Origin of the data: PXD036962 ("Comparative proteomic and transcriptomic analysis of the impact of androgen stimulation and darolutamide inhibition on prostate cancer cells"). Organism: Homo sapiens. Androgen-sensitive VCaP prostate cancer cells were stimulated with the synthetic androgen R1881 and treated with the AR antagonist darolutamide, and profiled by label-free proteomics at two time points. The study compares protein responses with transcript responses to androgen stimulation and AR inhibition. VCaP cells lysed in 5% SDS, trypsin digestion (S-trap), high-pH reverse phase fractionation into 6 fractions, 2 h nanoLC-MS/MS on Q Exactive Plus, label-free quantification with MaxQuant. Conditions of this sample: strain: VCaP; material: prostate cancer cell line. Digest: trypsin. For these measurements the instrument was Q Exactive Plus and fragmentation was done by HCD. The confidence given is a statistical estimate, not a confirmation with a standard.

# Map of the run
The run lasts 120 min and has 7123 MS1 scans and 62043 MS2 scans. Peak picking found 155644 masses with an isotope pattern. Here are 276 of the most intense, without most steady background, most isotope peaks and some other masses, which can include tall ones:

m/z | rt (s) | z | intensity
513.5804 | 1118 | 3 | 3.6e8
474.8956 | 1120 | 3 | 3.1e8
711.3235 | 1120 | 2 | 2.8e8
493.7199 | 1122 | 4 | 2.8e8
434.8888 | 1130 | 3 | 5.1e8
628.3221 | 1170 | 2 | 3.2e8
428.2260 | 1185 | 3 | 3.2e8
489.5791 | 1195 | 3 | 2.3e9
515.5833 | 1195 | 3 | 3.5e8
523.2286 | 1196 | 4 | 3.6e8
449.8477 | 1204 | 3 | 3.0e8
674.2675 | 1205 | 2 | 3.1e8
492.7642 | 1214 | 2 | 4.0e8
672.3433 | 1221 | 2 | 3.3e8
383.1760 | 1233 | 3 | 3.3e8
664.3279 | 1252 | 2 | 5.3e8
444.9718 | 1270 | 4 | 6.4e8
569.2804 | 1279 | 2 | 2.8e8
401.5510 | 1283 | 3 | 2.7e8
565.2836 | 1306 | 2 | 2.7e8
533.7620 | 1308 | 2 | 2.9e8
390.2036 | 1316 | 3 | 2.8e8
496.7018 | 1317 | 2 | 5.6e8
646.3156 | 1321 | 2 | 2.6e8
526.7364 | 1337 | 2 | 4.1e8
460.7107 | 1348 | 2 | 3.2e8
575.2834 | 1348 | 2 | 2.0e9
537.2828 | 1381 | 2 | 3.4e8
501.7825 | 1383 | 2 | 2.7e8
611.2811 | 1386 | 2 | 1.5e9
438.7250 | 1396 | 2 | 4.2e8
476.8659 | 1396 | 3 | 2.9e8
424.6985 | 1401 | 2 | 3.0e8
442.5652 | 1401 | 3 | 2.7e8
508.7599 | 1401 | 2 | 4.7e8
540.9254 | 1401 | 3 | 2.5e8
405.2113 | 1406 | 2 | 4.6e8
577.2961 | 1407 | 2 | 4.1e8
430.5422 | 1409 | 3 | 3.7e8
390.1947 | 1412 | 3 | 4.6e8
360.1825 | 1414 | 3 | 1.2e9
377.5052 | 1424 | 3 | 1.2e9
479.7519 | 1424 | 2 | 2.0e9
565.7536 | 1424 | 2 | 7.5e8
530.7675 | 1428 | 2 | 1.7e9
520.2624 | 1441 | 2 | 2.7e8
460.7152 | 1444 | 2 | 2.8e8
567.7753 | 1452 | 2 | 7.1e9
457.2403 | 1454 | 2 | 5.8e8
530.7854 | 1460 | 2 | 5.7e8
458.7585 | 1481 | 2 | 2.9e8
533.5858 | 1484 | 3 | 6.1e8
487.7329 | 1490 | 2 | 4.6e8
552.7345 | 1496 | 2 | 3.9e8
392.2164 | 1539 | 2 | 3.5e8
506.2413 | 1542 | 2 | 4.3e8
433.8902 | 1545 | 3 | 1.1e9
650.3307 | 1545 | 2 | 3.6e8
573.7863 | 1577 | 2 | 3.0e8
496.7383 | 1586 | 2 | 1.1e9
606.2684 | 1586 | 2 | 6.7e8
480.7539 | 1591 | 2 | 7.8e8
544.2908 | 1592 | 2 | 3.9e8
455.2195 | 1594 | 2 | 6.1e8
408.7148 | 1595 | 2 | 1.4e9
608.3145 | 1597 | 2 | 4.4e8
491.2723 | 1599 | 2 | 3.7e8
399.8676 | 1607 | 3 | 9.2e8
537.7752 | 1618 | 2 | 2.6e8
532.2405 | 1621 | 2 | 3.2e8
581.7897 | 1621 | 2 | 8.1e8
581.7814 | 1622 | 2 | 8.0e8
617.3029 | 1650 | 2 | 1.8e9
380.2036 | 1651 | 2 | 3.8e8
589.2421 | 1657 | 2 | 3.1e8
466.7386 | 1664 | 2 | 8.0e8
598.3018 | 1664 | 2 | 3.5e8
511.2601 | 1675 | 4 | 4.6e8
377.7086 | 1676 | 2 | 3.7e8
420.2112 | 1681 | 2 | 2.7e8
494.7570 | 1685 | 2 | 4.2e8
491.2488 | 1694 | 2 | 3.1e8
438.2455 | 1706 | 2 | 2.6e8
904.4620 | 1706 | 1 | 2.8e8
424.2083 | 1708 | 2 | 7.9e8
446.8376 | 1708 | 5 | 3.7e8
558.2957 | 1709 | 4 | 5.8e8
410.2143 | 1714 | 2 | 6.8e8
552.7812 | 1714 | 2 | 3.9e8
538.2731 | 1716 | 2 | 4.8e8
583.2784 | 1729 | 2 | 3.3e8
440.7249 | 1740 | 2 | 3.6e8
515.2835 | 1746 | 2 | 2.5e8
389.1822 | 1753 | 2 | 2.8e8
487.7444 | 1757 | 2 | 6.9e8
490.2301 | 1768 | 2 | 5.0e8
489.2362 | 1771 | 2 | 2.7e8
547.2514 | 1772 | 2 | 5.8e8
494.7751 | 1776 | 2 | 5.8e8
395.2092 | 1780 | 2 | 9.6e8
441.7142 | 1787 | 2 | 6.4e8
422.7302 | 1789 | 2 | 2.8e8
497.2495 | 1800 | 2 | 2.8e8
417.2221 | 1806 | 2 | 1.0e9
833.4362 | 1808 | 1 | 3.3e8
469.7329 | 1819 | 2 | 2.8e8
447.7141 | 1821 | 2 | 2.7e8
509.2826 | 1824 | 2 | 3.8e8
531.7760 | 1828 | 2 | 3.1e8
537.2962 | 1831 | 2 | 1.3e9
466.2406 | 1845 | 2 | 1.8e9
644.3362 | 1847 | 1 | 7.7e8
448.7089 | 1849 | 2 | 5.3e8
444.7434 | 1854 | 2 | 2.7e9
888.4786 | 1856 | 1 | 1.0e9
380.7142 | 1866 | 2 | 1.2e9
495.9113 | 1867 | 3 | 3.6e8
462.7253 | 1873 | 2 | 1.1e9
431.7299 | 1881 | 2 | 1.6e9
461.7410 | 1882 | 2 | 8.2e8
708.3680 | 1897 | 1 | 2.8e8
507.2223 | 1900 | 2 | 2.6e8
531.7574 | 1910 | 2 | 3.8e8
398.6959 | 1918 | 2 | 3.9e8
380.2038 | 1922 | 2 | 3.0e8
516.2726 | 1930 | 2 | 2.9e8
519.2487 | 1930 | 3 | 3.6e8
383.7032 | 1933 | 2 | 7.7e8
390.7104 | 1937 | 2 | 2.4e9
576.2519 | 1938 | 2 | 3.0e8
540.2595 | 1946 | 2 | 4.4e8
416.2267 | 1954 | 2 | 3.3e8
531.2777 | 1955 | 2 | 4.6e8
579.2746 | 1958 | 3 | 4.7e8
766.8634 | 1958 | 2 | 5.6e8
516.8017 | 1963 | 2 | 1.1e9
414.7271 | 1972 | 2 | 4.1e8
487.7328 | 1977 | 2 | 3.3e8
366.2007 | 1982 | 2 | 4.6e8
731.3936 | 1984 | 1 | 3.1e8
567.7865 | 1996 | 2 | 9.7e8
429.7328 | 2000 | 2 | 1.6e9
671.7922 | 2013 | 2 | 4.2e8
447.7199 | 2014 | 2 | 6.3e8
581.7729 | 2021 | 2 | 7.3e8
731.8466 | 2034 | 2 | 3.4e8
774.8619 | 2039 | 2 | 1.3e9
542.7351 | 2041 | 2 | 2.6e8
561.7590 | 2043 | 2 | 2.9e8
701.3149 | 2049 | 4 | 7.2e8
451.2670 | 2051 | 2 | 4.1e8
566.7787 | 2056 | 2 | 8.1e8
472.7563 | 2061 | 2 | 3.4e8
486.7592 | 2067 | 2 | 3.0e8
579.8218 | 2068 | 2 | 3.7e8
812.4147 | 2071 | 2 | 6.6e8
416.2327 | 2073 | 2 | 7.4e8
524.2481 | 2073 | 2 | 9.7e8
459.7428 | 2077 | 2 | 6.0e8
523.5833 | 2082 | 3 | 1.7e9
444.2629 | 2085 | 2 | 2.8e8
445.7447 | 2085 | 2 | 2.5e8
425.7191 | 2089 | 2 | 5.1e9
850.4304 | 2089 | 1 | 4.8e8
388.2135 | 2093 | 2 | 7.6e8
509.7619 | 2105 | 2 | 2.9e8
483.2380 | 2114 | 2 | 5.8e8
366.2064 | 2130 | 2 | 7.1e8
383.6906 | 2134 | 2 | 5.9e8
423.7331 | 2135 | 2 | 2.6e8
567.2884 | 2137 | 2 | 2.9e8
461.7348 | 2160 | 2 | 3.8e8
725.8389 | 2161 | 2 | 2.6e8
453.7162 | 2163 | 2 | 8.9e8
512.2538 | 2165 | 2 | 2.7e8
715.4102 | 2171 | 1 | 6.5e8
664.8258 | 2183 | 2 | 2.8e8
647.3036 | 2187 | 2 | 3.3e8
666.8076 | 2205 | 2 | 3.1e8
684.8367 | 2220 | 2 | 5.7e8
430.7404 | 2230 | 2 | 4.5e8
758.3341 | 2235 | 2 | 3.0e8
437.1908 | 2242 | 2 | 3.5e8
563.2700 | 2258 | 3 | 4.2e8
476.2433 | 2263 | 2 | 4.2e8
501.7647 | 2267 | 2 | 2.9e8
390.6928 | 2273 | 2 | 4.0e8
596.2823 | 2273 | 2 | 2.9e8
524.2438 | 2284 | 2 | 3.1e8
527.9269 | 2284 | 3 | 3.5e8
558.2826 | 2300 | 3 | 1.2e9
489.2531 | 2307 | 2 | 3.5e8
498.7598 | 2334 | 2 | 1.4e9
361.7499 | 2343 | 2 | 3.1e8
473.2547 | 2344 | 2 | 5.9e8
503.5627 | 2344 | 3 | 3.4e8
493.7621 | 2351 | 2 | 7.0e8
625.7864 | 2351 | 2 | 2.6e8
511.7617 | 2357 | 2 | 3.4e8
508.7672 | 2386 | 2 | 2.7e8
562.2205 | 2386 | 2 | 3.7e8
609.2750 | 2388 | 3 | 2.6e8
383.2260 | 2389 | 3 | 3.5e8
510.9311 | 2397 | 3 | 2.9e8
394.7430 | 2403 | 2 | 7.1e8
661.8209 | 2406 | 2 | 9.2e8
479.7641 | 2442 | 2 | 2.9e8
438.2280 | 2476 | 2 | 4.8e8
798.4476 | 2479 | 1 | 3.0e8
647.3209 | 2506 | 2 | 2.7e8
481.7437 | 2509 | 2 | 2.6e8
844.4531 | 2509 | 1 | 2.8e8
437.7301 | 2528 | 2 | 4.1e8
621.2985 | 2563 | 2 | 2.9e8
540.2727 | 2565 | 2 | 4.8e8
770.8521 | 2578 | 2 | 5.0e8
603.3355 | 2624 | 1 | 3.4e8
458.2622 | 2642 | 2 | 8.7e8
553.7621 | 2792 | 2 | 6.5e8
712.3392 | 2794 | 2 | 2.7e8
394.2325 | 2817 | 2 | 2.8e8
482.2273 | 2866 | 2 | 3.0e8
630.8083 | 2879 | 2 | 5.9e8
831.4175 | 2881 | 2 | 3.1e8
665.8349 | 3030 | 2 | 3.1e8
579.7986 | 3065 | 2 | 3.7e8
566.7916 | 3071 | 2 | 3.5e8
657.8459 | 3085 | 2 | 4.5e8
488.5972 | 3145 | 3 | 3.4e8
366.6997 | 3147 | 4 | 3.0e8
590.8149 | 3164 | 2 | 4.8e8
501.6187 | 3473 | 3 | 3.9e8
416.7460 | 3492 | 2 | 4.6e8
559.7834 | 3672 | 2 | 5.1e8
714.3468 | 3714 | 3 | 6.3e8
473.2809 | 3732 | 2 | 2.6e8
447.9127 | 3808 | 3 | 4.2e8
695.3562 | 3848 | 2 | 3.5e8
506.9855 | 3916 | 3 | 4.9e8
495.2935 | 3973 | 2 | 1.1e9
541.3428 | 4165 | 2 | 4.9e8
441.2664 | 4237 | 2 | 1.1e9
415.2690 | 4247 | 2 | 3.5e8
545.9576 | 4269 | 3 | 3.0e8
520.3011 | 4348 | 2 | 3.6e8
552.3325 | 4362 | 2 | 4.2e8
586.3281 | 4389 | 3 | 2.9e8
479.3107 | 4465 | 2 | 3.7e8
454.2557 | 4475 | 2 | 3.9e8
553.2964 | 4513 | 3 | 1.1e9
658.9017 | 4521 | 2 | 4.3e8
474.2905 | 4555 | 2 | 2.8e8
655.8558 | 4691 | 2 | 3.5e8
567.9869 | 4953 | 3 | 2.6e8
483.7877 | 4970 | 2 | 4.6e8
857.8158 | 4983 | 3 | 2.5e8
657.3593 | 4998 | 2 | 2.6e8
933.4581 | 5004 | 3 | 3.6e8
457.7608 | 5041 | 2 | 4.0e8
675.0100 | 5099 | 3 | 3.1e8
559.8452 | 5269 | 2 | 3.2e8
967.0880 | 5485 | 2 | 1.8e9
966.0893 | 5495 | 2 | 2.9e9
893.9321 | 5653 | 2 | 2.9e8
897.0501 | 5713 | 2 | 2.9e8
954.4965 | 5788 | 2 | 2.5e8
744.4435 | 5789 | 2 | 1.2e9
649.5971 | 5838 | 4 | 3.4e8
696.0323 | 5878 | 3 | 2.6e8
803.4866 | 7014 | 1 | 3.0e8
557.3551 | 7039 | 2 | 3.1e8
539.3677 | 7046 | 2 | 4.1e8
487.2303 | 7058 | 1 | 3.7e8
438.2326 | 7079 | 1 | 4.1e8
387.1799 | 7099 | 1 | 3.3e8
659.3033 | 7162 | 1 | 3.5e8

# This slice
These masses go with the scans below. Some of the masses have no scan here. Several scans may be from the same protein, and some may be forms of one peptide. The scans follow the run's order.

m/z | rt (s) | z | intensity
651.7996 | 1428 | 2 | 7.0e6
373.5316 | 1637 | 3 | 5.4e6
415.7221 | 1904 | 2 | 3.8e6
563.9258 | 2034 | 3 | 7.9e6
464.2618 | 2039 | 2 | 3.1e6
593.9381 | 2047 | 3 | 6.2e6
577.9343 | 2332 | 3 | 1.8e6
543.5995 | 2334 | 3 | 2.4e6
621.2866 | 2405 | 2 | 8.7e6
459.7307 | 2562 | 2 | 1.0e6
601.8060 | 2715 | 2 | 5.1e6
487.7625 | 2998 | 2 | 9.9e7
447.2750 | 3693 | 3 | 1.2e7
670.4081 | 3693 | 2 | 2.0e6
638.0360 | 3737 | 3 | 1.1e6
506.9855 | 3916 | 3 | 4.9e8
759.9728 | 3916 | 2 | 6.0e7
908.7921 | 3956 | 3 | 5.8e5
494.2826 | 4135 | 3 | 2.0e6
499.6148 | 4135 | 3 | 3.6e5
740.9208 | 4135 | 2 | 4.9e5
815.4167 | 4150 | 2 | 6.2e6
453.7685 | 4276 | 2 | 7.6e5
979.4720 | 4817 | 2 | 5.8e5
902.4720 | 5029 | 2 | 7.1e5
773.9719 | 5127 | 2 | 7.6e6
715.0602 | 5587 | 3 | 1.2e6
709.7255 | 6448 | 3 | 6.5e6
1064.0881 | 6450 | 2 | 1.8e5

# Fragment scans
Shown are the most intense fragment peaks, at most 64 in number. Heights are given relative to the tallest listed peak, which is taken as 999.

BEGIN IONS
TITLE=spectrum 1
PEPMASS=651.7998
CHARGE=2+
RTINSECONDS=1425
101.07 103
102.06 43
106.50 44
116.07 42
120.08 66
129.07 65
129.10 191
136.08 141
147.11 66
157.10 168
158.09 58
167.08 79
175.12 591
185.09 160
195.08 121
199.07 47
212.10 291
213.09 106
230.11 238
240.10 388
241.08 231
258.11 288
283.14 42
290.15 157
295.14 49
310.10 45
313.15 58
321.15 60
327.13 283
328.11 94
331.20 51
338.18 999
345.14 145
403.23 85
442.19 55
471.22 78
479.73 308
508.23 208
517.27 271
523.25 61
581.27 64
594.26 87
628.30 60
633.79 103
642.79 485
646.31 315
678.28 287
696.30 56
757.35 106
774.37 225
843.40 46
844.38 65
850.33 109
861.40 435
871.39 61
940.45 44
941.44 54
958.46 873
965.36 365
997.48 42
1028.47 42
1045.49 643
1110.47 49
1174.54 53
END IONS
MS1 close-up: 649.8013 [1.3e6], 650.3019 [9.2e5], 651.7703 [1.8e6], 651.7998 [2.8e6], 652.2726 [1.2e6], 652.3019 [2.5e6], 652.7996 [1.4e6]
Best candidate: QESPSQENIDR
P(correct): 0.99
Protein: NEDD8 ultimate buster 1 (NUB1, Q9Y5A7)
Assigned peaks:
y1 175.12
y2 290.15
y3 403.23
y4 517.27
y5 646.31
y6 774.37
y7 861.40
y8 958.46
y8^2 479.73
y9 1045.49
y9^2 523.25
y10 1174.54
b2 258.11
b3 345.14
b4 442.19
y1-NH3 158.09
y5-H2O 628.30
y6-NH3 757.35
y7-H2O 843.40
y7-NH3 844.38
y8-H2O 940.45
y8-NH3^2 471.22
b2-H2O 240.10
b2-NH3 241.08
b3-H2O 327.13
b3-NH3 328.11
b10-H2O 1110.47
a1 101.07
a2 230.11
p-H2O^2 642.79
internal SP-CO 157.10
internal SP-H2O 167.08
internal SP 185.09
internal PSQ-H2O 295.14
internal PSQ 313.15
Imm-E 102.06

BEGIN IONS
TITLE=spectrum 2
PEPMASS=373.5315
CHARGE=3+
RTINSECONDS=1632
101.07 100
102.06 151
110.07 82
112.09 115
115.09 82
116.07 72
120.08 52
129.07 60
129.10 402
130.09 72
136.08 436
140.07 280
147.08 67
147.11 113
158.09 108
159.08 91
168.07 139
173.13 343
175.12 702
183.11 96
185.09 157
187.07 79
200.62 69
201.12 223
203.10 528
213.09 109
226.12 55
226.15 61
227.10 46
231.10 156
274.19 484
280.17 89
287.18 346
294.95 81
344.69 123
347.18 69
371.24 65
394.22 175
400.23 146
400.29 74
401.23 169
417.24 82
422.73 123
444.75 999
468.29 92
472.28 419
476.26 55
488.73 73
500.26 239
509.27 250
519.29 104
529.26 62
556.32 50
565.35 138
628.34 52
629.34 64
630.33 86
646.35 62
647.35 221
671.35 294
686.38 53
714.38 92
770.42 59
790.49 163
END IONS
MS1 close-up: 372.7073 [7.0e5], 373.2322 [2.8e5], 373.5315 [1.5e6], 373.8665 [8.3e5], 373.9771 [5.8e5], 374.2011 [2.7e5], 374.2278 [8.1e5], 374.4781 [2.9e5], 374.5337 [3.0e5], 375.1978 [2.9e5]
Best candidate: TETVDRLER
P(correct): 0.99
Protein: Myosin-14 (MYH14, Q7Z406)
Assigned peaks:
y1 175.12
y3 417.24
y4^2 287.18
y5^2 344.69
y6^2 394.22
y7^2 444.75
y8^2 509.27
b2 231.10
y1-NH3 158.09
y4-NH3 556.32
y5-NH3 671.35
y6-NH3 770.42
y8-H2O^2 500.26
b2-H2O 213.09
a2 203.10
Imm-E 102.06
Imm-R-NH3 112.09

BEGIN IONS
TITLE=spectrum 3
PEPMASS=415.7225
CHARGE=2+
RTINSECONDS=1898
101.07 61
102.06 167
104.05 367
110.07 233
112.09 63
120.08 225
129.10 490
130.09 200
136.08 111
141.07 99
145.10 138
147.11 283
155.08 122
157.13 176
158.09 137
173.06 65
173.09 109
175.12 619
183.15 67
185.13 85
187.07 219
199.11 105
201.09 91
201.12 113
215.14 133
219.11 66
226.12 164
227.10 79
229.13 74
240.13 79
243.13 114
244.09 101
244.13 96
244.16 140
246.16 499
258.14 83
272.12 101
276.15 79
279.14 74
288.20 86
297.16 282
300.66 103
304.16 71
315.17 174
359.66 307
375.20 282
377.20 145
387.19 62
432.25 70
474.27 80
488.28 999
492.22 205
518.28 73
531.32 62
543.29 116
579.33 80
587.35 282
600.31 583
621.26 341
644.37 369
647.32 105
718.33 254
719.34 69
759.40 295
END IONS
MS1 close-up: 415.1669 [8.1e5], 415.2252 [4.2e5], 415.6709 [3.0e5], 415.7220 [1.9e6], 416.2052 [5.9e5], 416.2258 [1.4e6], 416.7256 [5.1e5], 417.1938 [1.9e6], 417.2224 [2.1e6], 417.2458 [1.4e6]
Best candidate: EAAAIEAR
P(correct): 0.85
Other possibilities: anything else (confidence 0.15)
Protein: RIB43A-like with coiled-coils protein 1 (RIBC1, Q8N443)
Assigned peaks:
y1 175.12
y2 246.16
y3 375.20
y4 488.28
b2 201.09
b3 272.12
y1-NH3 158.09
y2-NH3 229.13
a1 102.06
a2 173.09
a3 244.13
Imm-R-NH3 112.09

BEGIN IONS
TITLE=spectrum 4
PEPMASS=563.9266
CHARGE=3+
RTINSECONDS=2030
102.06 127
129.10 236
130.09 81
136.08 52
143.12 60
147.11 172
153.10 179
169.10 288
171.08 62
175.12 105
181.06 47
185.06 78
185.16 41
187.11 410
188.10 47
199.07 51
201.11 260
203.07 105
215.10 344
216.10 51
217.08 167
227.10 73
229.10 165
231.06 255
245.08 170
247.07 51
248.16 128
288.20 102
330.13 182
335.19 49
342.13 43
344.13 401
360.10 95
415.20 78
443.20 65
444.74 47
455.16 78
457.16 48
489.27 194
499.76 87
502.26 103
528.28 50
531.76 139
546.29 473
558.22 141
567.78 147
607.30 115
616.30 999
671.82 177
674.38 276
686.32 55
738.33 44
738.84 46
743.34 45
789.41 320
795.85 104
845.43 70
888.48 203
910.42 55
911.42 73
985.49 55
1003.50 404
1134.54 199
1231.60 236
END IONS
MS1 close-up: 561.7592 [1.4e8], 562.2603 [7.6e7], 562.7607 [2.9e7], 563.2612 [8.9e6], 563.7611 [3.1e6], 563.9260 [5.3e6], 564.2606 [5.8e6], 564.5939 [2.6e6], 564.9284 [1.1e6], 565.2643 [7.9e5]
Best candidate: VDDEPMDVDKGPGSTK
P(correct): 0.99
Protein: Protein Red (IK, Q13123)
Assigned peaks:
y1 147.11
y2 248.16
y3 335.19
y5 489.27
y6 546.29
y7 674.38
y8 789.41
y9 888.48
y9^2 444.74
y10 1003.50
y10^2 502.26
y11 1134.54
y11^2 567.78
y12 1231.60
y12^2 616.30
y14^2 738.33
y15^2 795.85
b2 215.10
b3 330.13
y1-H2O 129.10
y1-NH3 130.09
y6-H2O 528.28
y10-H2O 985.49
y12-H2O^2 607.30
y13-H2O^2 671.82
a2 187.11
internal PM-CO 201.11
internal DD-CO 203.07
internal DE-CO 217.08
internal EP 227.10
internal PM 229.10
internal DD 231.06
internal DE 245.08
internal MD 247.07
internal DEP 342.13
internal PMD 344.13
internal DDE 360.10
internal PMDV 443.20
internal DDEP 457.16
internal PMDVD 558.22
internal PMDVDK 686.32
Imm-E 102.06
y14^2 M+1 738.84

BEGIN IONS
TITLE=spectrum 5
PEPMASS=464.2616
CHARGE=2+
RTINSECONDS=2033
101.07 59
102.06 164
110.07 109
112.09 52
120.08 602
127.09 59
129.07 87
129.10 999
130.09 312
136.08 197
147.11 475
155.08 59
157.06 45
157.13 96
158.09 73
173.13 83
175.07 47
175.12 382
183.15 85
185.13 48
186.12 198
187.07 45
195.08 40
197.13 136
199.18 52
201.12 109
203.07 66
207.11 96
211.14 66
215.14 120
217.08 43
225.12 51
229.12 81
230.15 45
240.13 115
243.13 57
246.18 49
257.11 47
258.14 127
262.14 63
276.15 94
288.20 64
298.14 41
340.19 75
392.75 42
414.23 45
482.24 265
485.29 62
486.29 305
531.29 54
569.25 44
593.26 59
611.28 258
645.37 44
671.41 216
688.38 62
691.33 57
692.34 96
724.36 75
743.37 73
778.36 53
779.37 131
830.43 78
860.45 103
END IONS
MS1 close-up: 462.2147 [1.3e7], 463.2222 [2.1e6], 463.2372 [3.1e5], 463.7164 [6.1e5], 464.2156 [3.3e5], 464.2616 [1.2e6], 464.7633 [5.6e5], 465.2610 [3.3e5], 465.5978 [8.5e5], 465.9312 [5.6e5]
Best candidate: [Gln->pyro-Glu]-QKAEELVK
P(correct): 0.80
Other possibilities: SEKPPLEK (confidence 0.05); anything else (confidence 0.15)
Different peptides fit this precursor.
Protein: TNFAIP3-interacting protein 1 (TNIP1, Q15025), if the peptide is right
Assigned peaks, taking the likeliest candidate:
y1 147.11
y2 246.18
y6 688.38
b2 240.13
b5 569.25
y1-H2O 129.10
y1-NH3 130.09
Imm-Q 101.07
Imm-E 102.06

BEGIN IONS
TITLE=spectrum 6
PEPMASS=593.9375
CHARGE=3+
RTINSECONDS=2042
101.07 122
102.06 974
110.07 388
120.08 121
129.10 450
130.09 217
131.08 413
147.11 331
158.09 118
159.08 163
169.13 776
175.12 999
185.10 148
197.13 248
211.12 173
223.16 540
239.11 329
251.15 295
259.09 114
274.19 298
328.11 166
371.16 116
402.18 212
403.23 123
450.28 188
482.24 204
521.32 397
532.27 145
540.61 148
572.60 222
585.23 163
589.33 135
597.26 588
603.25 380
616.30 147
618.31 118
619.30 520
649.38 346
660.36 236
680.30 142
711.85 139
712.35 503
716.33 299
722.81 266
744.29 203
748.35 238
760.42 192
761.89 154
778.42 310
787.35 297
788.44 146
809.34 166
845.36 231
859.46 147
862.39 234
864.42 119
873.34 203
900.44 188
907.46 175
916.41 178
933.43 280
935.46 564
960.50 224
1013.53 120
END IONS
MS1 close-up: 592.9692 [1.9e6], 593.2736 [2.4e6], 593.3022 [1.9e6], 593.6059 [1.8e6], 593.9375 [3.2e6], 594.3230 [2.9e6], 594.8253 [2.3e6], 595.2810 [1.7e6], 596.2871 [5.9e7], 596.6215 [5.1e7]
Best candidate: [Formyl]-RPAEDM[Oxidation]EEEQAFKR
P(correct): 0.85
Other possibilities: anything else (confidence 0.15)
Protein: Heterogeneous nuclear ribonucleoprotein K (HNRNPK, P61978)
Assigned peaks:
y1 175.12
y3 450.28
y4 521.32
y5 649.38
y6 778.42
y7 907.46
b1 185.10
b4 482.24
b5 597.26
b6 744.29
b7 873.34
y1-NH3 158.09
y6-H2O 760.42
b6-CH4SO 680.30
b7-CH4SO 809.34
p-CH4SO^3 572.60
Imm-Q 101.07
Imm-E 102.06
Imm-F 120.08

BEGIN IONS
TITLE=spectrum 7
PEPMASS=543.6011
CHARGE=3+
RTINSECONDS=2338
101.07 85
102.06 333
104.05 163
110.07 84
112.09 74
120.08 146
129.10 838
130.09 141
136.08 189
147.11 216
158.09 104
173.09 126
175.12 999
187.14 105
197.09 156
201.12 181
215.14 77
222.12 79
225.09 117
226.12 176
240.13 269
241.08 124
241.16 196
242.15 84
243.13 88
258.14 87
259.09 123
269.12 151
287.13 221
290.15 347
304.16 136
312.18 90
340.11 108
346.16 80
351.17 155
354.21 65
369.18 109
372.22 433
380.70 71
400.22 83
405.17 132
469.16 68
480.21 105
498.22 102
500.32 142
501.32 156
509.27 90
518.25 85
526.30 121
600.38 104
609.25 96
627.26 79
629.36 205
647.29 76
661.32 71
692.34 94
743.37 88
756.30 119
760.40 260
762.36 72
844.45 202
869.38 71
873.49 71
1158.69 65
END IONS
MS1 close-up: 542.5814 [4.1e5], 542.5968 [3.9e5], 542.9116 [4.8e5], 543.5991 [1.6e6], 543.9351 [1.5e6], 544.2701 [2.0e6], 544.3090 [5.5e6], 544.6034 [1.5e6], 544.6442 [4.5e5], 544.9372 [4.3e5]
Best candidate: E[Dehydrated]KEEEELMEKPQK
P(correct): 0.70
Other possibilities: EKE[Dehydrated]EEELMEKPQK (confidence 0.15)
The peaks do not settle the modification site.
Protein: Protein Red (IK, Q13123)
Assigned peaks, taking the likeliest candidate:
y1 147.11
y3 372.22
y4 500.32
y5 629.36
y6 760.40
y6^2 380.70
y7 873.49
b2 240.13
b3 369.18
b4 498.22
b5 627.26
b6 756.30
b7 869.38
y1-H2O 129.10
y1-NH3 130.09
y2-NH3 258.14
y3-H2O 354.21
y4-NH3^2 242.15
b2-H2O 222.12
b3-H2O 351.17
b4-H2O 480.21
b5-H2O 609.25
Imm-Q 101.07
Imm-E 102.06
Imm-M 104.05

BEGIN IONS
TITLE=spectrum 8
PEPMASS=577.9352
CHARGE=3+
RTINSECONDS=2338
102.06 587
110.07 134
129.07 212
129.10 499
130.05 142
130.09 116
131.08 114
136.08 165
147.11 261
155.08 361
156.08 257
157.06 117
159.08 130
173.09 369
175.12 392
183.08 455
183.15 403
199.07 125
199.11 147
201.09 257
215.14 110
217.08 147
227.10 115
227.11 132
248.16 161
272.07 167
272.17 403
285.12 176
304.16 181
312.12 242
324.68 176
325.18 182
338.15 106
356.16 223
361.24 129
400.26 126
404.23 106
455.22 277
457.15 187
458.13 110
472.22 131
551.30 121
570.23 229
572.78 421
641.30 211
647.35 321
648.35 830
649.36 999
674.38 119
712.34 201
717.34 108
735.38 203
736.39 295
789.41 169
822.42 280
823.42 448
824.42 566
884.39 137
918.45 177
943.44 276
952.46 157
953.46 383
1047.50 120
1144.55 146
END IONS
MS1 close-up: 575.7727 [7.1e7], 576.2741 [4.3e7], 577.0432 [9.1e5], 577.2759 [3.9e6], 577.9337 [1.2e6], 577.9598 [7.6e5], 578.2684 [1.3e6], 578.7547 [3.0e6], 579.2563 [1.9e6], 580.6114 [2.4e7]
Best candidate: QC[Carbamidomethyl]ADLPEEDEELRK
P(correct): 0.90
Protein: Vacuolar protein sorting-associated protein 18 homolog (VPS18, Q9P253)
Assigned peaks:
y1 147.11
y5 674.38
y6 789.41
y7 918.45
y8 1047.50
y9 1144.55
y9^2 572.78
y1-H2O 129.10
y1-NH3 130.09
b2-NH3 272.07
b4-H2O 457.15
b4-NH3 458.13
b5-H2O 570.23
Imm-E 102.06

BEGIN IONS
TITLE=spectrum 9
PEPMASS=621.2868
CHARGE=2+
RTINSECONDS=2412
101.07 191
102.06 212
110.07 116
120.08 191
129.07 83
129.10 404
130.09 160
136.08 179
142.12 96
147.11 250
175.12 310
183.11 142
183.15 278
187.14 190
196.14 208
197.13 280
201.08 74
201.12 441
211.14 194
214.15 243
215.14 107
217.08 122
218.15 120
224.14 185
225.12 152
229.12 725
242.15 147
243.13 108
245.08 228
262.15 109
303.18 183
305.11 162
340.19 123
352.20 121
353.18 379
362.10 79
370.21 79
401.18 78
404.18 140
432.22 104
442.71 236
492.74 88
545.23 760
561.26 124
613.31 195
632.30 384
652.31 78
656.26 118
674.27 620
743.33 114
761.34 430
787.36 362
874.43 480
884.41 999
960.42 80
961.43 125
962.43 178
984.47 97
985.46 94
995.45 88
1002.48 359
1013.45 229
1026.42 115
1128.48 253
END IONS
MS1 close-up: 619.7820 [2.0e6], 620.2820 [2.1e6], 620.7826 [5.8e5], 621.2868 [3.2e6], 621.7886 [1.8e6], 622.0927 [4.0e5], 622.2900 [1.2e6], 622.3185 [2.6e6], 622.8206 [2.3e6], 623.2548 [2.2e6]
Best candidate: IDEPLEGSED[Dehydrated]R
P(correct): 0.50
Other possibilities: IDEPLEGSE[Dehydrated]DR (confidence 0.25); IDEPLEGS[Dehydrated]EDR (confidence 0.15)
The peaks do not settle the modification site.
Protein: Heterogeneous nuclear ribonucleoprotein K (HNRNPK, P61978)
Assigned peaks, taking the likeliest candidate:
y1 175.12
y3 401.18
y5 545.23
y6 674.27
y7 787.36
y8 884.41
y8^2 442.71
y9 1013.45
y10 1128.48
b2 229.12
y6-H2O 656.26
a2 201.12
internal EPL 340.19
Imm-E 102.06

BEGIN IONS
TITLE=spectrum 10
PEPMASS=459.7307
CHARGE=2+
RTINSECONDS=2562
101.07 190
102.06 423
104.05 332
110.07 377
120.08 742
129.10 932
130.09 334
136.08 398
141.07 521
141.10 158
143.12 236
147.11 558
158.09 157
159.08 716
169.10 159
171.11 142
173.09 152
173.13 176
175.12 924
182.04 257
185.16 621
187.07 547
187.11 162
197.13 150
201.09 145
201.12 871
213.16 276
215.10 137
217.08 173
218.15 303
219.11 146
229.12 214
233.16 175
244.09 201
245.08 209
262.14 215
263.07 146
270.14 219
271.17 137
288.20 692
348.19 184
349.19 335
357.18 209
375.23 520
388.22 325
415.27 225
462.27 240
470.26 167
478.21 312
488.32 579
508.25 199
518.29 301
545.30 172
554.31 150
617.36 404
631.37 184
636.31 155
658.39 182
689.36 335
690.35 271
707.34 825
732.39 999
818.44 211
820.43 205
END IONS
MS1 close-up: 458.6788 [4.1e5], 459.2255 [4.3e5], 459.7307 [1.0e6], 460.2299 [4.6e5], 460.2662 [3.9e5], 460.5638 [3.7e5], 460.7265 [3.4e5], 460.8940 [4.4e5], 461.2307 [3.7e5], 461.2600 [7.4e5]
Best candidate: GEDELSLR
P(correct): 0.99
Protein: Mitogen-activated protein kinase kinase kinase 21 (MAP3K21, Q5TCX8)
Assigned peaks:
y1 175.12
y2 288.20
y3 375.23
y4 488.32
y5 617.36
y6 732.39
b2 187.07
y1-NH3 158.09
y2-NH3 271.17
a2 159.08
Imm-E 102.06

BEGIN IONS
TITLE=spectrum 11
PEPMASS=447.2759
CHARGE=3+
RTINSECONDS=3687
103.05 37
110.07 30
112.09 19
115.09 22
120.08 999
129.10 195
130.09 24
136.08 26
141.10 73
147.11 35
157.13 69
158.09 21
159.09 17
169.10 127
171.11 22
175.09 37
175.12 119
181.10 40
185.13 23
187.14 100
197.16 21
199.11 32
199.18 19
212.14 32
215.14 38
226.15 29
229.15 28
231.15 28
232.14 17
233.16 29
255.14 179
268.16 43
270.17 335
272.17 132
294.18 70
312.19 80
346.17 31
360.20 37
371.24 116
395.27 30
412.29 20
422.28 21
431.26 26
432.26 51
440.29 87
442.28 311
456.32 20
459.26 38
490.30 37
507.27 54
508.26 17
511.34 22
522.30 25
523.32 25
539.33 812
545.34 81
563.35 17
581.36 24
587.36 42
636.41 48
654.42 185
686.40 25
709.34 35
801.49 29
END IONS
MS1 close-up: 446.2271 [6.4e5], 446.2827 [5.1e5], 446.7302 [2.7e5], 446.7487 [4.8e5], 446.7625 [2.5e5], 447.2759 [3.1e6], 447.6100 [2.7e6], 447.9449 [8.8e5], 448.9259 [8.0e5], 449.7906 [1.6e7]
Best candidate: TLKPTLFPAVPR
P(correct): 0.99
Protein: Long-chain-fatty-acid--CoA ligase 5 (ACSL5, Q9ULC5)
Assigned peaks:
y1 175.12
y2 272.17
y3 371.24
y4 442.28
y5 539.33
y5^2 270.17
y6 686.40
b2 215.14
b4 440.29
b6 654.42
b7 801.49
y1-NH3 158.09
y2-NH3 255.14
y5-NH3 522.30
b4-H2O 422.28
b5-H2O 523.32
b6-H2O 636.41
a2 187.14
a4 412.29
internal PA-CO 141.10
internal PA 169.10
internal AV 171.11
internal PT-H2O 181.10
internal PT 199.11
internal KP 226.15
internal PAV 268.16
internal PTL-H2O 294.18
internal PTL 312.19
internal PTLF 459.26
Imm-R-NH3 112.09
Imm-F 120.08

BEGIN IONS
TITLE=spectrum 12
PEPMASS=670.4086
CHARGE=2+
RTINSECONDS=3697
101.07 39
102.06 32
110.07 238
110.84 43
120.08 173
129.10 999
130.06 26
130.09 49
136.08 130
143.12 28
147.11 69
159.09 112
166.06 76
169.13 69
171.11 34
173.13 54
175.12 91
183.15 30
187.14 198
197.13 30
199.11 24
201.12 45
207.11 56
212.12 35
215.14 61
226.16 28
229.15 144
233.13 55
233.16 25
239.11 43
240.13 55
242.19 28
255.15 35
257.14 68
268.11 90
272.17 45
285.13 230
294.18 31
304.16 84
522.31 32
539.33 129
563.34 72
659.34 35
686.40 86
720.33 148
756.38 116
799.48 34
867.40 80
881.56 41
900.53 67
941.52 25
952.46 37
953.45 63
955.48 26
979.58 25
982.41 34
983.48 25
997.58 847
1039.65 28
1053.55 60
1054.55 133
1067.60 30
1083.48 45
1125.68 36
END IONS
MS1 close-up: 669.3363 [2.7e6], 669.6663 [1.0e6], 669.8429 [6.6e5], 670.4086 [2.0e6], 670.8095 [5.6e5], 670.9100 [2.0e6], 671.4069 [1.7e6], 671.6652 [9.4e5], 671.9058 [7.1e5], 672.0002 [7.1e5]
The same neutral mass as scan 11, in a different charge state and at about the same time. Recurring here: that scan's b2, y1, y2, y5 and y6.
Best candidate: TLKPTLFPAVPR
P(correct): 0.99
Protein: Long-chain-fatty-acid--CoA ligase 5 (ACSL5, Q9ULC5)
Assigned peaks:
y1 175.12
y2 272.17
y5 539.33
y6 686.40
y7 799.48
y8 900.53
y9 997.58
y10 1125.68
y10^2 563.34
b2 215.14
y2-NH3 255.15
y9-H2O 979.58
b2-H2O 197.13
a2 187.14
Imm-F 120.08

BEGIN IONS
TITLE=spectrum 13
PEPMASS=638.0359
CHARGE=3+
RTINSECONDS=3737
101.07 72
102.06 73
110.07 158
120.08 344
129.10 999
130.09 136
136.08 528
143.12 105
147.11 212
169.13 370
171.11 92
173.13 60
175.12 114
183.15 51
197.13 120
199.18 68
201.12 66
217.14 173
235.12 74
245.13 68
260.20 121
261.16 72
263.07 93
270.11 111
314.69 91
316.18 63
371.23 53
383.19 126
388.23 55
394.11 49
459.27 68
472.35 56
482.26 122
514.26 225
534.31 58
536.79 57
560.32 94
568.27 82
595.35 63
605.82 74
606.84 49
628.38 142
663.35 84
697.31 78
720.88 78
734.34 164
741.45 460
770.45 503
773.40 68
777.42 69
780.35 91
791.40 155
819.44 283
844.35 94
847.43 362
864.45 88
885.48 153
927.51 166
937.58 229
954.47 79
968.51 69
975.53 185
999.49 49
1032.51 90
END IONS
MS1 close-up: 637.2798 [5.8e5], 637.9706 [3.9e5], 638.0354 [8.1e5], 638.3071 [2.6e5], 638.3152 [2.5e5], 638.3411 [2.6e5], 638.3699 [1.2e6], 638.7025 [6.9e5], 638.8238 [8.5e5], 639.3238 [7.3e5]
Best candidate: RIEDYGLKPVPGDLVLK
P(correct): 0.99
Protein: Pseudouridylate synthase 7 homolog (PUS7, Q96PZ0)
Assigned peaks:
y1 147.11
y2 260.20
y4 472.35
y7 741.45
y7^2 371.23
y9 937.58
b4 514.26
b6 734.34
b7 847.43
b8 975.53
b9^2 536.79
b13^2 720.88
b14^2 777.42
y1-H2O 129.10
y1-NH3 130.09
a7 819.44
internal PGD 270.11
internal PGDL 383.19
internal PGDLV 482.26
internal PGDLVL 595.35
Imm-E 102.06
Imm-Y 136.08

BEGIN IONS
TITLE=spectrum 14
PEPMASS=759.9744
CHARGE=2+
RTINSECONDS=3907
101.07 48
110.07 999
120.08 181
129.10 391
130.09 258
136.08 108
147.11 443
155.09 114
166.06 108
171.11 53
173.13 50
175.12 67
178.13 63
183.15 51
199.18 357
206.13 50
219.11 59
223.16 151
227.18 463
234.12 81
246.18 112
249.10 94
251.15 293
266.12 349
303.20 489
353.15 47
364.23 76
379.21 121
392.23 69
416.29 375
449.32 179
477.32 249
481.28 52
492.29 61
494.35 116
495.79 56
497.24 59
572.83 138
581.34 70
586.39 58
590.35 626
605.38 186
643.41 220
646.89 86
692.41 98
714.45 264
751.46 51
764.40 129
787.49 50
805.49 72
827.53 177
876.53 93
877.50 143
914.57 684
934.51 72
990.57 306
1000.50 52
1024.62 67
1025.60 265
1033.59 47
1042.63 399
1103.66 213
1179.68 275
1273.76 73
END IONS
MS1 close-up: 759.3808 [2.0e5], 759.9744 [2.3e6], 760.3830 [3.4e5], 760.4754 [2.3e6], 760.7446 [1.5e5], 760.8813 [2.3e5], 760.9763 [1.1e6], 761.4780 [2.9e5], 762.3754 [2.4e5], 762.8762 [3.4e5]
Best candidate: LLIHQSLAGGIIGVK
P(correct): 0.99
Protein: Heterogeneous nuclear ribonucleoprotein K (HNRNPK, P61978)
Assigned peaks:
y1 147.11
y2 246.18
y3 303.20
y4 416.29
y6 586.39
y7 643.41
y8 714.45
y9 827.53
y10 914.57
y11 1042.63
y12 1179.68
y12^2 590.35
y13^2 646.89
b2 227.18
b4 477.32
b5 605.38
b6 692.41
b7 805.49
b8 876.53
b10 990.57
b10^2 495.79
b11 1103.66
b13 1273.76
y1-H2O 129.10
y1-NH3 130.09
y11-H2O 1024.62
y11-NH3 1025.60
y12-H2O^2 581.34
a2 199.18
a4 449.32
p-NH3^2 751.46
internal GI 171.11
internal IH-CO 223.16
internal IH 251.15
internal HQ 266.12
internal HQS 353.15
internal LIH 364.23
internal IHQ 379.21
internal LIHQ 492.29
Imm-Q 101.07
Imm-H 110.07

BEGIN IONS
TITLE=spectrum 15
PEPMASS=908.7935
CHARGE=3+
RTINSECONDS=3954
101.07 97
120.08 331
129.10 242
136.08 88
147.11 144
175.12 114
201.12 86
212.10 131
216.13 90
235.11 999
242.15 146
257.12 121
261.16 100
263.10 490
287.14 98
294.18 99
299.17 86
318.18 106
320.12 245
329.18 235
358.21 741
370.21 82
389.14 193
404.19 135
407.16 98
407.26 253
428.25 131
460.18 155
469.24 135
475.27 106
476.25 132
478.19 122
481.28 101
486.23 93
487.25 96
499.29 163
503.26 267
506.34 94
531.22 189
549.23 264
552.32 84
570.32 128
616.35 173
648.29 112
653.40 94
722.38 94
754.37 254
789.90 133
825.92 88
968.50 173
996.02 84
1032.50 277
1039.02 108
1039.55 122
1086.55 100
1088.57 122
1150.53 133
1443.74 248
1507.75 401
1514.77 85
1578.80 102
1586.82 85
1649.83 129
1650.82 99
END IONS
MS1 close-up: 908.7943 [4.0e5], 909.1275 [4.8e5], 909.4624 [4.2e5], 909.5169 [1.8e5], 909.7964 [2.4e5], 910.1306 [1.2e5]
Best candidate: DFGSAAVSLQVAAPYSKPSM[Oxidation]TLEPNK
P(correct): 0.99
Protein: CD276 antigen (CD276, Q5ZPR3)
Assigned peaks:
y1 147.11
y2 261.16
y3 358.21
y4 487.25
y9 1032.50
y13 1507.75
y13^2 754.37
y14^2 789.90
y15 1649.83
y19^2 1039.02
y20^2 1088.57
b2 263.10
b3 320.12
b4 407.16
b5 478.19
b6 549.23
y1-H2O 129.10
y4-H2O 469.24
y9-CH4SO 968.50
y13-CH4SO 1443.74
y13-CH4SO^2 722.38
y14-CH4SO 1514.77
b4-H2O 389.14
b5-H2O 460.18
b6-H2O 531.22
a2 235.11
internal SL 201.12
internal PN 212.10
internal SK 216.13
internal LQ 242.15
internal GSAA 287.14
internal QVA 299.17
internal SLQ 329.18
internal QVAA 370.21
internal VSLQ 428.25
internal PYSK 476.25
Imm-Q 101.07
Imm-F 120.08
Imm-Y 136.08

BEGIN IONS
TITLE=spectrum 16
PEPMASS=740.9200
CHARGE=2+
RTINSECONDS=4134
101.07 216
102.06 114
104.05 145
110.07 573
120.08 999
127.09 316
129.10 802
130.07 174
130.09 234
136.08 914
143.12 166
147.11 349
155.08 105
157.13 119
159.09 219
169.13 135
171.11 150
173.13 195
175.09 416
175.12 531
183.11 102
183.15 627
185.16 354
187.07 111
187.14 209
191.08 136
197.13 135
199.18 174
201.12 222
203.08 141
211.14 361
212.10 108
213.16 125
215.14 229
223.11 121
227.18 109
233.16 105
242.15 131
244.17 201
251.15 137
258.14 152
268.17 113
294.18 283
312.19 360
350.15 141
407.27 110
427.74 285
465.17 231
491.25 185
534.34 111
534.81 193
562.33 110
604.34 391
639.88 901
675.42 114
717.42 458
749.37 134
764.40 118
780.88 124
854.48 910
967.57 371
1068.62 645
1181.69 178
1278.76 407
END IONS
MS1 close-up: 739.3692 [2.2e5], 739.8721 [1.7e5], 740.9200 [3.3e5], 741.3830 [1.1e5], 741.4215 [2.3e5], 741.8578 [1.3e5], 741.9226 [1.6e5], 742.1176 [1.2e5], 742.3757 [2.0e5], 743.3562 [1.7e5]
Best candidate: AMPITLHLLQSTR
P(correct): 0.99
Protein: Transcription elongation factor A protein 2 (TCEA2, Q15560)
Assigned peaks:
y1 175.12
y4 491.25
y5 604.34
y6 717.42
y7 854.48
y7^2 427.74
y8 967.57
y9 1068.62
y9^2 534.81
y10 1181.69
y11 1278.76
y11^2 639.88
b2 203.08
b7 764.40
a2 175.09
internal PIT-H2O 294.18
internal PIT 312.19
internal PITLH 562.33
internal PITLHL 675.42
Imm-Q 101.07
Imm-M 104.05
Imm-H 110.07

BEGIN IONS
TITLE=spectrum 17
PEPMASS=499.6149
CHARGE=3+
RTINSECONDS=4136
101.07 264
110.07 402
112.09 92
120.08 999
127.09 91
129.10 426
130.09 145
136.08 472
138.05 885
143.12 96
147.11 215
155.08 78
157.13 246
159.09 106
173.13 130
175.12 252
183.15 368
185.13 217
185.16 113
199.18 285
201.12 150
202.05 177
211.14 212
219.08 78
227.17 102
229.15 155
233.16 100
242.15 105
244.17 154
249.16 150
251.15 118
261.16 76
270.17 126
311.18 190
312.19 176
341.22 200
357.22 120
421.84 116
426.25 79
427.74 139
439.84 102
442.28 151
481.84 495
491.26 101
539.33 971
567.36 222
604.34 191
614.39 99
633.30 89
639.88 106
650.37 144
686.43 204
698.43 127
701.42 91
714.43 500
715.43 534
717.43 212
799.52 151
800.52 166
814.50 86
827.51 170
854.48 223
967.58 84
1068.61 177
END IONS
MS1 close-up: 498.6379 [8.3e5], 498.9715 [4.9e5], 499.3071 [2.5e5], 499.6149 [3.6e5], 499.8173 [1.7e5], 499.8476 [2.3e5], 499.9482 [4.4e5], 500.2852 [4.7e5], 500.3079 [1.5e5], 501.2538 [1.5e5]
Against scan 16, this peptide measures about 16.00 Da heavier. The peaks in common include that scan's y1, y4, y5, y6, y7, y7^2, y9 and y11^2. Moved by the same mass: scan 16's b2 to 219.08.
Best candidate: AM[Oxidation]PITLHLLQSTR
P(correct): 0.90
Protein: Transcription elongation factor A protein 2 (TCEA2, Q15560)
Assigned peaks:
y1 175.12
y4 491.26
y5 604.34
y6 717.43
y7 854.48
y7^2 427.74
y9 1068.61
y11^2 639.88
b2 219.08
b2-CH4SO 155.08
Imm-Q 101.07
Imm-H 110.07
Imm-R-NH3 112.09

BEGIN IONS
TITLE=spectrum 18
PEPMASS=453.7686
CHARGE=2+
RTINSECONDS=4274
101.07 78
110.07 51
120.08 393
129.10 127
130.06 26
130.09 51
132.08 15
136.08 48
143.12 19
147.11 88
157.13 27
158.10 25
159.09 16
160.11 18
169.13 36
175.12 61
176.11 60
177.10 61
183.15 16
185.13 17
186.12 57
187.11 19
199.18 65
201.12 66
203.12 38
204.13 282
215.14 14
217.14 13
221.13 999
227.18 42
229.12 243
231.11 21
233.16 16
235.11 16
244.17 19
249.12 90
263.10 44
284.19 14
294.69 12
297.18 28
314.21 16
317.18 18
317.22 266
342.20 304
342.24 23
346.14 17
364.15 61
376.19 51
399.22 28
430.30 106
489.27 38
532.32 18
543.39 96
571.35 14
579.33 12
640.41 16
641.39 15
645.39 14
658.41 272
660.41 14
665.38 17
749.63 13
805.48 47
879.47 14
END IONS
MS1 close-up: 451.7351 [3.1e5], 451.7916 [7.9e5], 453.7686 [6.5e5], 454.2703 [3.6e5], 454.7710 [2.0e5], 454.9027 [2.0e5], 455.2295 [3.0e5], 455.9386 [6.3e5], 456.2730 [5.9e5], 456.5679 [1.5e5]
Best candidate: TFDLLIGK
P(correct): 0.99
Protein: Arginase-2, mitochondrial (ARG2, P78540)
Assigned peaks:
y1 147.11
y2 204.13
y3 317.22
y4 430.30
y5 543.39
y6 658.41
y7 805.48
b2 249.12
b3 364.15
y1-H2O 129.10
y1-NH3 130.09
y2-H2O 186.12
y2-NH3 187.11
y6-H2O 640.41
y6-NH3 641.39
b2-H2O 231.11
b3-H2O 346.14
a2 221.13
internal LL-CO 199.18
internal DL-CO 201.12
internal LL 227.18
internal DL 229.12
internal FD-CO 235.11
internal FD 263.10
internal LIG 284.19
internal DLL 342.20
internal FDL 376.19
internal FDLL 489.27
Imm-F 120.08

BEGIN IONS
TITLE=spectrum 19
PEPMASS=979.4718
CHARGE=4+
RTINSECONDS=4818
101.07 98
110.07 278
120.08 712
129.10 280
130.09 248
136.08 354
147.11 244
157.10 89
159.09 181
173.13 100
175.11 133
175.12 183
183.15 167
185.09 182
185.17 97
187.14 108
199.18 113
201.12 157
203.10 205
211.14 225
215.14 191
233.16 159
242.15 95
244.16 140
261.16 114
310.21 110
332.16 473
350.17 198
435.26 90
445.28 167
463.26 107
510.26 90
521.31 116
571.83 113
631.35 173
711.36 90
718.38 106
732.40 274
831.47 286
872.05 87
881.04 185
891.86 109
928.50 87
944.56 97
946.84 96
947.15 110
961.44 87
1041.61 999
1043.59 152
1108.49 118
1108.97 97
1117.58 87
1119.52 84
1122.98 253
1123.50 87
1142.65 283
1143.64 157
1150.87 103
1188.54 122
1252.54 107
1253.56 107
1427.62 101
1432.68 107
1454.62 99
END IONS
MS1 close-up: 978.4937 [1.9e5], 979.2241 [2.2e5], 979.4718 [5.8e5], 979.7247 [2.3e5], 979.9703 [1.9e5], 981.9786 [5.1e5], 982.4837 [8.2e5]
Best candidate: TTFIFTSDHGMTDWGSHGAGHPSETLTPLVTWGAGIK at M+2
P(correct): 0.90
Protein: GPI ethanolamine phosphate transferase 1 (PIGN, O95427)
Assigned peaks:
y1 147.11
y5 445.28
y6 631.35
y7 732.40
y8 831.47
y9 944.56
y10 1041.61
y10^2 521.31
y11 1142.65
y11^2 571.83
y33^3 1150.87
b2 203.10
b3 350.17
b4 463.26
b6 711.36
b13 1454.62
y1-H2O 129.10
y1-NH3 130.09
b2-H2O 185.09
b3-H2O 332.16
b27-H2O^2 1427.62
a2 175.11
a4 435.26
internal VT-CO 173.13
internal PL-CO 183.15
internal TL-CO 187.14
internal VT 201.12
internal PL 211.14
internal TL 215.14
internal FI-CO 233.16
internal AGI 242.15
internal FI 261.16
internal PLV 310.21
Imm-H 110.07
Imm-F 120.08
Imm-W 159.09

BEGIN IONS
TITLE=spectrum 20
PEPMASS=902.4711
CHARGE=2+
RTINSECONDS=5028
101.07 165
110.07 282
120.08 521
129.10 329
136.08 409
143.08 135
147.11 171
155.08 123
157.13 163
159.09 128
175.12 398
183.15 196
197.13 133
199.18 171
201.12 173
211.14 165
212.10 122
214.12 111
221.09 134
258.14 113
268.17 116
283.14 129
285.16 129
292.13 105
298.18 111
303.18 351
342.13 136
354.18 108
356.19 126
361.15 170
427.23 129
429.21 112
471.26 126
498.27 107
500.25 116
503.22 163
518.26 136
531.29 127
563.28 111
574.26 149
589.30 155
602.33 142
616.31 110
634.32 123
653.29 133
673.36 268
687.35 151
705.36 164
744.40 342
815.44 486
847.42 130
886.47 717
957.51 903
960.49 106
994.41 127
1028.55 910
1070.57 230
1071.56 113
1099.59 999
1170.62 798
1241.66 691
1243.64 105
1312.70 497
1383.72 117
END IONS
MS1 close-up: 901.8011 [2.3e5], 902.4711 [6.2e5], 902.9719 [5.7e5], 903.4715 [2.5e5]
Best candidate: YGLSAAAAAAAAAAAAVEQR
P(correct): 0.99
Protein: Probable E3 ubiquitin-protein ligase IRF2BPL (IRF2BPL, Q9H1B7)
Assigned peaks:
y1 175.12
y2 303.18
y4 531.29
y5 602.33
y6 673.36
y7 744.40
y8 815.44
y9 886.47
y10 957.51
y11 1028.55
y12 1099.59
y13 1170.62
y14 1241.66
y15 1312.70
b2 221.09
b6 563.28
b7 634.32
b8 705.36
b10 847.42
b7-H2O 616.31
b8-H2O 687.35
internal AA 143.08
internal LS 201.12
internal AAA 214.12
internal GLS 258.14
internal AAAA 285.16
Imm-Q 101.07
Imm-Y 136.08

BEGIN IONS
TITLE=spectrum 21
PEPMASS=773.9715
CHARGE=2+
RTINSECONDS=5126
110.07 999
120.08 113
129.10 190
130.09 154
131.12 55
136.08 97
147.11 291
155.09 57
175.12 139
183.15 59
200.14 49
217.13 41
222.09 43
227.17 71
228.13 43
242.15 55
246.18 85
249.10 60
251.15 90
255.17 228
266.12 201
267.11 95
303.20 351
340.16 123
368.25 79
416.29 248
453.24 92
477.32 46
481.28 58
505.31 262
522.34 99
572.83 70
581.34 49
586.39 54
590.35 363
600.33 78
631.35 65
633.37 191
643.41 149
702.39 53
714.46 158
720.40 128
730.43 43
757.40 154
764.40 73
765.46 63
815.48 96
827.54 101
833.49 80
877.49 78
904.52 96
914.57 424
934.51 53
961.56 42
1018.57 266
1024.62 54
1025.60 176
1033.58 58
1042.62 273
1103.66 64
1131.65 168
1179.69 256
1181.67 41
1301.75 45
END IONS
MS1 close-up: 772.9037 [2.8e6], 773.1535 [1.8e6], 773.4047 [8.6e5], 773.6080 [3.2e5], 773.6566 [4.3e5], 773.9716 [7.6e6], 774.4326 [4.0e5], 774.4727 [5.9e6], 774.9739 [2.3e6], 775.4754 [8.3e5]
Compared with scan 14, the neutral mass is about 27.99 Da heavier. Recurring here: scan 14's y6, y7, y8, y9, y10, y11, y12 and y12^2. Shifted by that mass: scan 14's b2 to 255.17, b4 to 505.31, b5 to 633.37, b6 to 720.40, b7 to 833.49.
Best candidate: [Formyl]-LLIHQSLAGGIIGVK
P(correct): 0.85
Other possibilities: anything else (confidence 0.15)
Protein: Heterogeneous nuclear ribonucleoprotein K (HNRNPK, P61978)
Assigned peaks:
y1 147.11
y2 246.18
y3 303.20
y4 416.29
y6 586.39
y7 643.41
y8 714.46
y9 827.54
y10 914.57
y11 1042.62
y12 1179.69
y12^2 590.35
b2 255.17
b3 368.25
b4 505.31
b5 633.37
b6 720.40
b7 833.49
b8 904.52
b9^2 481.28
b10 1018.57
b11 1131.65
b13 1301.75
y1-H2O 129.10
y1-NH3 130.09
y11-H2O 1024.62
y11-NH3 1025.60
y12-H2O^2 581.34
b6-H2O 702.39
b7-H2O 815.48
a2 227.17
a4 477.32
a11 1103.66
p-NH3^2 765.46
internal GGI 228.13
internal LAG 242.15
internal IH 251.15
internal HQ 266.12
Imm-H 110.07

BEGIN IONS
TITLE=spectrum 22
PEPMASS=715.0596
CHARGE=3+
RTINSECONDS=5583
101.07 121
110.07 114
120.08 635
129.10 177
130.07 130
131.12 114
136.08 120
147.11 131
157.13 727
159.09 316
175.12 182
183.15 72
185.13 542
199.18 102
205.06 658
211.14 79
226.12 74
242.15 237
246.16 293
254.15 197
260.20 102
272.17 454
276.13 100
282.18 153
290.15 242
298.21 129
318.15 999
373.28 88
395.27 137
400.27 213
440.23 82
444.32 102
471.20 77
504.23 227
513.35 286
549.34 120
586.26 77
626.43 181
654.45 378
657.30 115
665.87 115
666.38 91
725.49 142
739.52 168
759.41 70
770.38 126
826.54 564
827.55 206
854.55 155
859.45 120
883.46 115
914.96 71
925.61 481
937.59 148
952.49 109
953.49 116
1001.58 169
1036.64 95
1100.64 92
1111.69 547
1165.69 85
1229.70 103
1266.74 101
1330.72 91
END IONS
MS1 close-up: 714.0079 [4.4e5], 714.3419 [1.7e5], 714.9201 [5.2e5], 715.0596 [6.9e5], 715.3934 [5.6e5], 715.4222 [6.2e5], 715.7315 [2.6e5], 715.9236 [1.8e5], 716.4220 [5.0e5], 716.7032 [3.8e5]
Best candidate: AILQNSWTEVM[Oxidation]DLILKPR
P(correct): 0.99
Protein: Pseudouridylate synthase 7 homolog (PUS7, Q96PZ0)
Assigned peaks:
y1 175.12
y2 272.17
y3 400.27
y4 513.35
y5 626.43
y6 739.52
y7 854.55
y8 1001.58
y9 1100.64
y10 1229.70
y11 1330.72
y11^2 665.87
y14^2 859.45
b2 185.13
b3 298.21
y9-CH4SO 1036.64
y10-CH4SO 1165.69
y11-CH4SO 1266.74
y15-NH3^2 914.96
a2 157.13
Imm-Q 101.07
Imm-W 159.09

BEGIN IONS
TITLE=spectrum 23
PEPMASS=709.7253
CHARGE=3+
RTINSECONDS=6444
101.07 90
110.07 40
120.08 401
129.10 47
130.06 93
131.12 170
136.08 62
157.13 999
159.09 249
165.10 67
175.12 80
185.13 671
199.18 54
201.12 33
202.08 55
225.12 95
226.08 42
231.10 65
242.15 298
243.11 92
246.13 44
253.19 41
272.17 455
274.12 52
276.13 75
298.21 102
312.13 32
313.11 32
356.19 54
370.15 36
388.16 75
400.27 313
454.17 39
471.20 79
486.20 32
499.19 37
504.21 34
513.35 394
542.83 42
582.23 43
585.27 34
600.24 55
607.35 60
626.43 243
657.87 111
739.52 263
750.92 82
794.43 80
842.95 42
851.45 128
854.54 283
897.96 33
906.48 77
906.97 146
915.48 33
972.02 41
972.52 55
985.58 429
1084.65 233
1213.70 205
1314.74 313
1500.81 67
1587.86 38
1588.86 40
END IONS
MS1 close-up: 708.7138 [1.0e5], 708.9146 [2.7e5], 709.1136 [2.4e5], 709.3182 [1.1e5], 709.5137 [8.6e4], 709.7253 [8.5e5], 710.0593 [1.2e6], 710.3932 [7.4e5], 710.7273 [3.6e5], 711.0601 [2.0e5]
Relative to scan 22, the neutral mass is about 16.00 Da lighter. The peaks in common include scan 22's b3, y1, y2, y3, y4, y5, y6 and y7. Shifted by that mass, divided by the ion's charge: scan 22's y8 to 985.58, y9 to 1084.65, y10 to 1213.70, y11 to 1314.74, y11^2 to 657.87.
Best candidate: AILQNSWTEVMDLILKPR
P(correct): 0.99
Protein: Pseudouridylate synthase 7 homolog (PUS7, Q96PZ0)
Assigned peaks:
y1 175.12
y2 272.17
y3 400.27
y4 513.35
y5 626.43
y6 739.52
y7 854.54
y8 985.58
y9 1084.65
y9^2 542.83
y10 1213.70
y10^2 607.35
y11 1314.74
y11^2 657.87
y12 1500.81
y12^2 750.92
y13 1587.86
y13^2 794.43
y14^2 851.45
y15^2 915.48
y16^2 972.02
b2 185.13
b3 298.21
y14-NH3^2 842.95
y15-H2O^2 906.48
y15-NH3^2 906.97
a2 157.13
internal NS 202.08
internal TE 231.10
internal LQ 242.15
internal QN 243.11
internal SW 274.12
internal LQN 356.19
internal NSW-H2O 370.15
internal NSW 388.16
internal SWTE 504.21
Imm-Q 101.07
Imm-W 159.09
y16^2 M+1 972.52
y13 M+1 1588.86

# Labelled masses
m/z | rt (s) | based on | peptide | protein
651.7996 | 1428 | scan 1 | QESPSQENIDR | NUB1
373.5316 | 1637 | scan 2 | TETVDRLER | MYH14
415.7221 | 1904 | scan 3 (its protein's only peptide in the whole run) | EAAAIEAR | RIBC1 (rests on one peptide)
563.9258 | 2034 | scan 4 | VDDEPMDVDKGPGSTK | IK
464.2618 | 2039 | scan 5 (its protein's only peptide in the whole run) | [Gln->pyro-Glu]-QKAEELVK (uncertain) | TNIP1, if the peptide is right (rests on one peptide)
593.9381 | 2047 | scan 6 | [Formyl]-RPAEDM[Oxidation]EEEQAFKR | HNRNPK
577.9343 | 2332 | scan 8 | QC[Carbamidomethyl]ADLPEEDEELRK | VPS18
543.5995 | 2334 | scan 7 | E[Dehydrated]KEEEELMEKPQK (site uncertain) | IK
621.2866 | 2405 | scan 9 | IDEPLEGSED[Dehydrated]R (site uncertain) | HNRNPK
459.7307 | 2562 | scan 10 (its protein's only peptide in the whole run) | GEDELSLR | MAP3K21 (rests on one peptide)
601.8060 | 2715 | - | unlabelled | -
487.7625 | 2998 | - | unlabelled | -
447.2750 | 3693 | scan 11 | TLKPTLFPAVPR | ACSL5
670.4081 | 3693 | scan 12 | TLKPTLFPAVPR | ACSL5
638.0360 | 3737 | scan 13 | RIEDYGLKPVPGDLVLK | PUS7
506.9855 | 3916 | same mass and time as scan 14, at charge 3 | LLIHQSLAGGIIGVK | HNRNPK
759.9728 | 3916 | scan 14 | LLIHQSLAGGIIGVK | HNRNPK
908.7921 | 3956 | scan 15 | DFGSAAVSLQVAAPYSKPSM[Oxidation]TLEPNK | CD276
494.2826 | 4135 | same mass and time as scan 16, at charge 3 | AMPITLHLLQSTR | TCEA2
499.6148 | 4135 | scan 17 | AM[Oxidation]PITLHLLQSTR | TCEA2
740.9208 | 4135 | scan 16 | AMPITLHLLQSTR | TCEA2
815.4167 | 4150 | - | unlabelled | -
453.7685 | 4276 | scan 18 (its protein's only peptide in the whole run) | TFDLLIGK | ARG2 (rests on one peptide)
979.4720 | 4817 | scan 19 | TTFIFTSDHGMTDWGSHGAGHPSETLTPLVTWGAGIK at M+2 | PIGN
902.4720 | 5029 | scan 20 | YGLSAAAAAAAAAAAAVEQR | IRF2BPL
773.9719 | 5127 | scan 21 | [Formyl]-LLIHQSLAGGIIGVK | HNRNPK
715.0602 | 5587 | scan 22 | AILQNSWTEVM[Oxidation]DLILKPR | PUS7
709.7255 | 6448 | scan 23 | AILQNSWTEVMDLILKPR | PUS7
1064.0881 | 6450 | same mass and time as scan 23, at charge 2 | AILQNSWTEVMDLILKPR | PUS7

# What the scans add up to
- Scans 4 and 7: 2 peptides of Protein Red (IK, Q13123). These scans cover residues 182-194 and 389-404 of its 557 residues.
- Scans 6, 9, 14 and 21: 3 peptides of Heterogeneous nuclear ribonucleoprotein K (HNRNPK, P61978). These scans cover residues 22-35, 149-163 and 423-433 of its 463 residues.
- Scans 13, 22 and 23: 2 peptides of Pseudouridylate synthase 7 homolog (PUS7, Q96PZ0). These scans cover residues 393-410 and 491-507 of its 661 residues.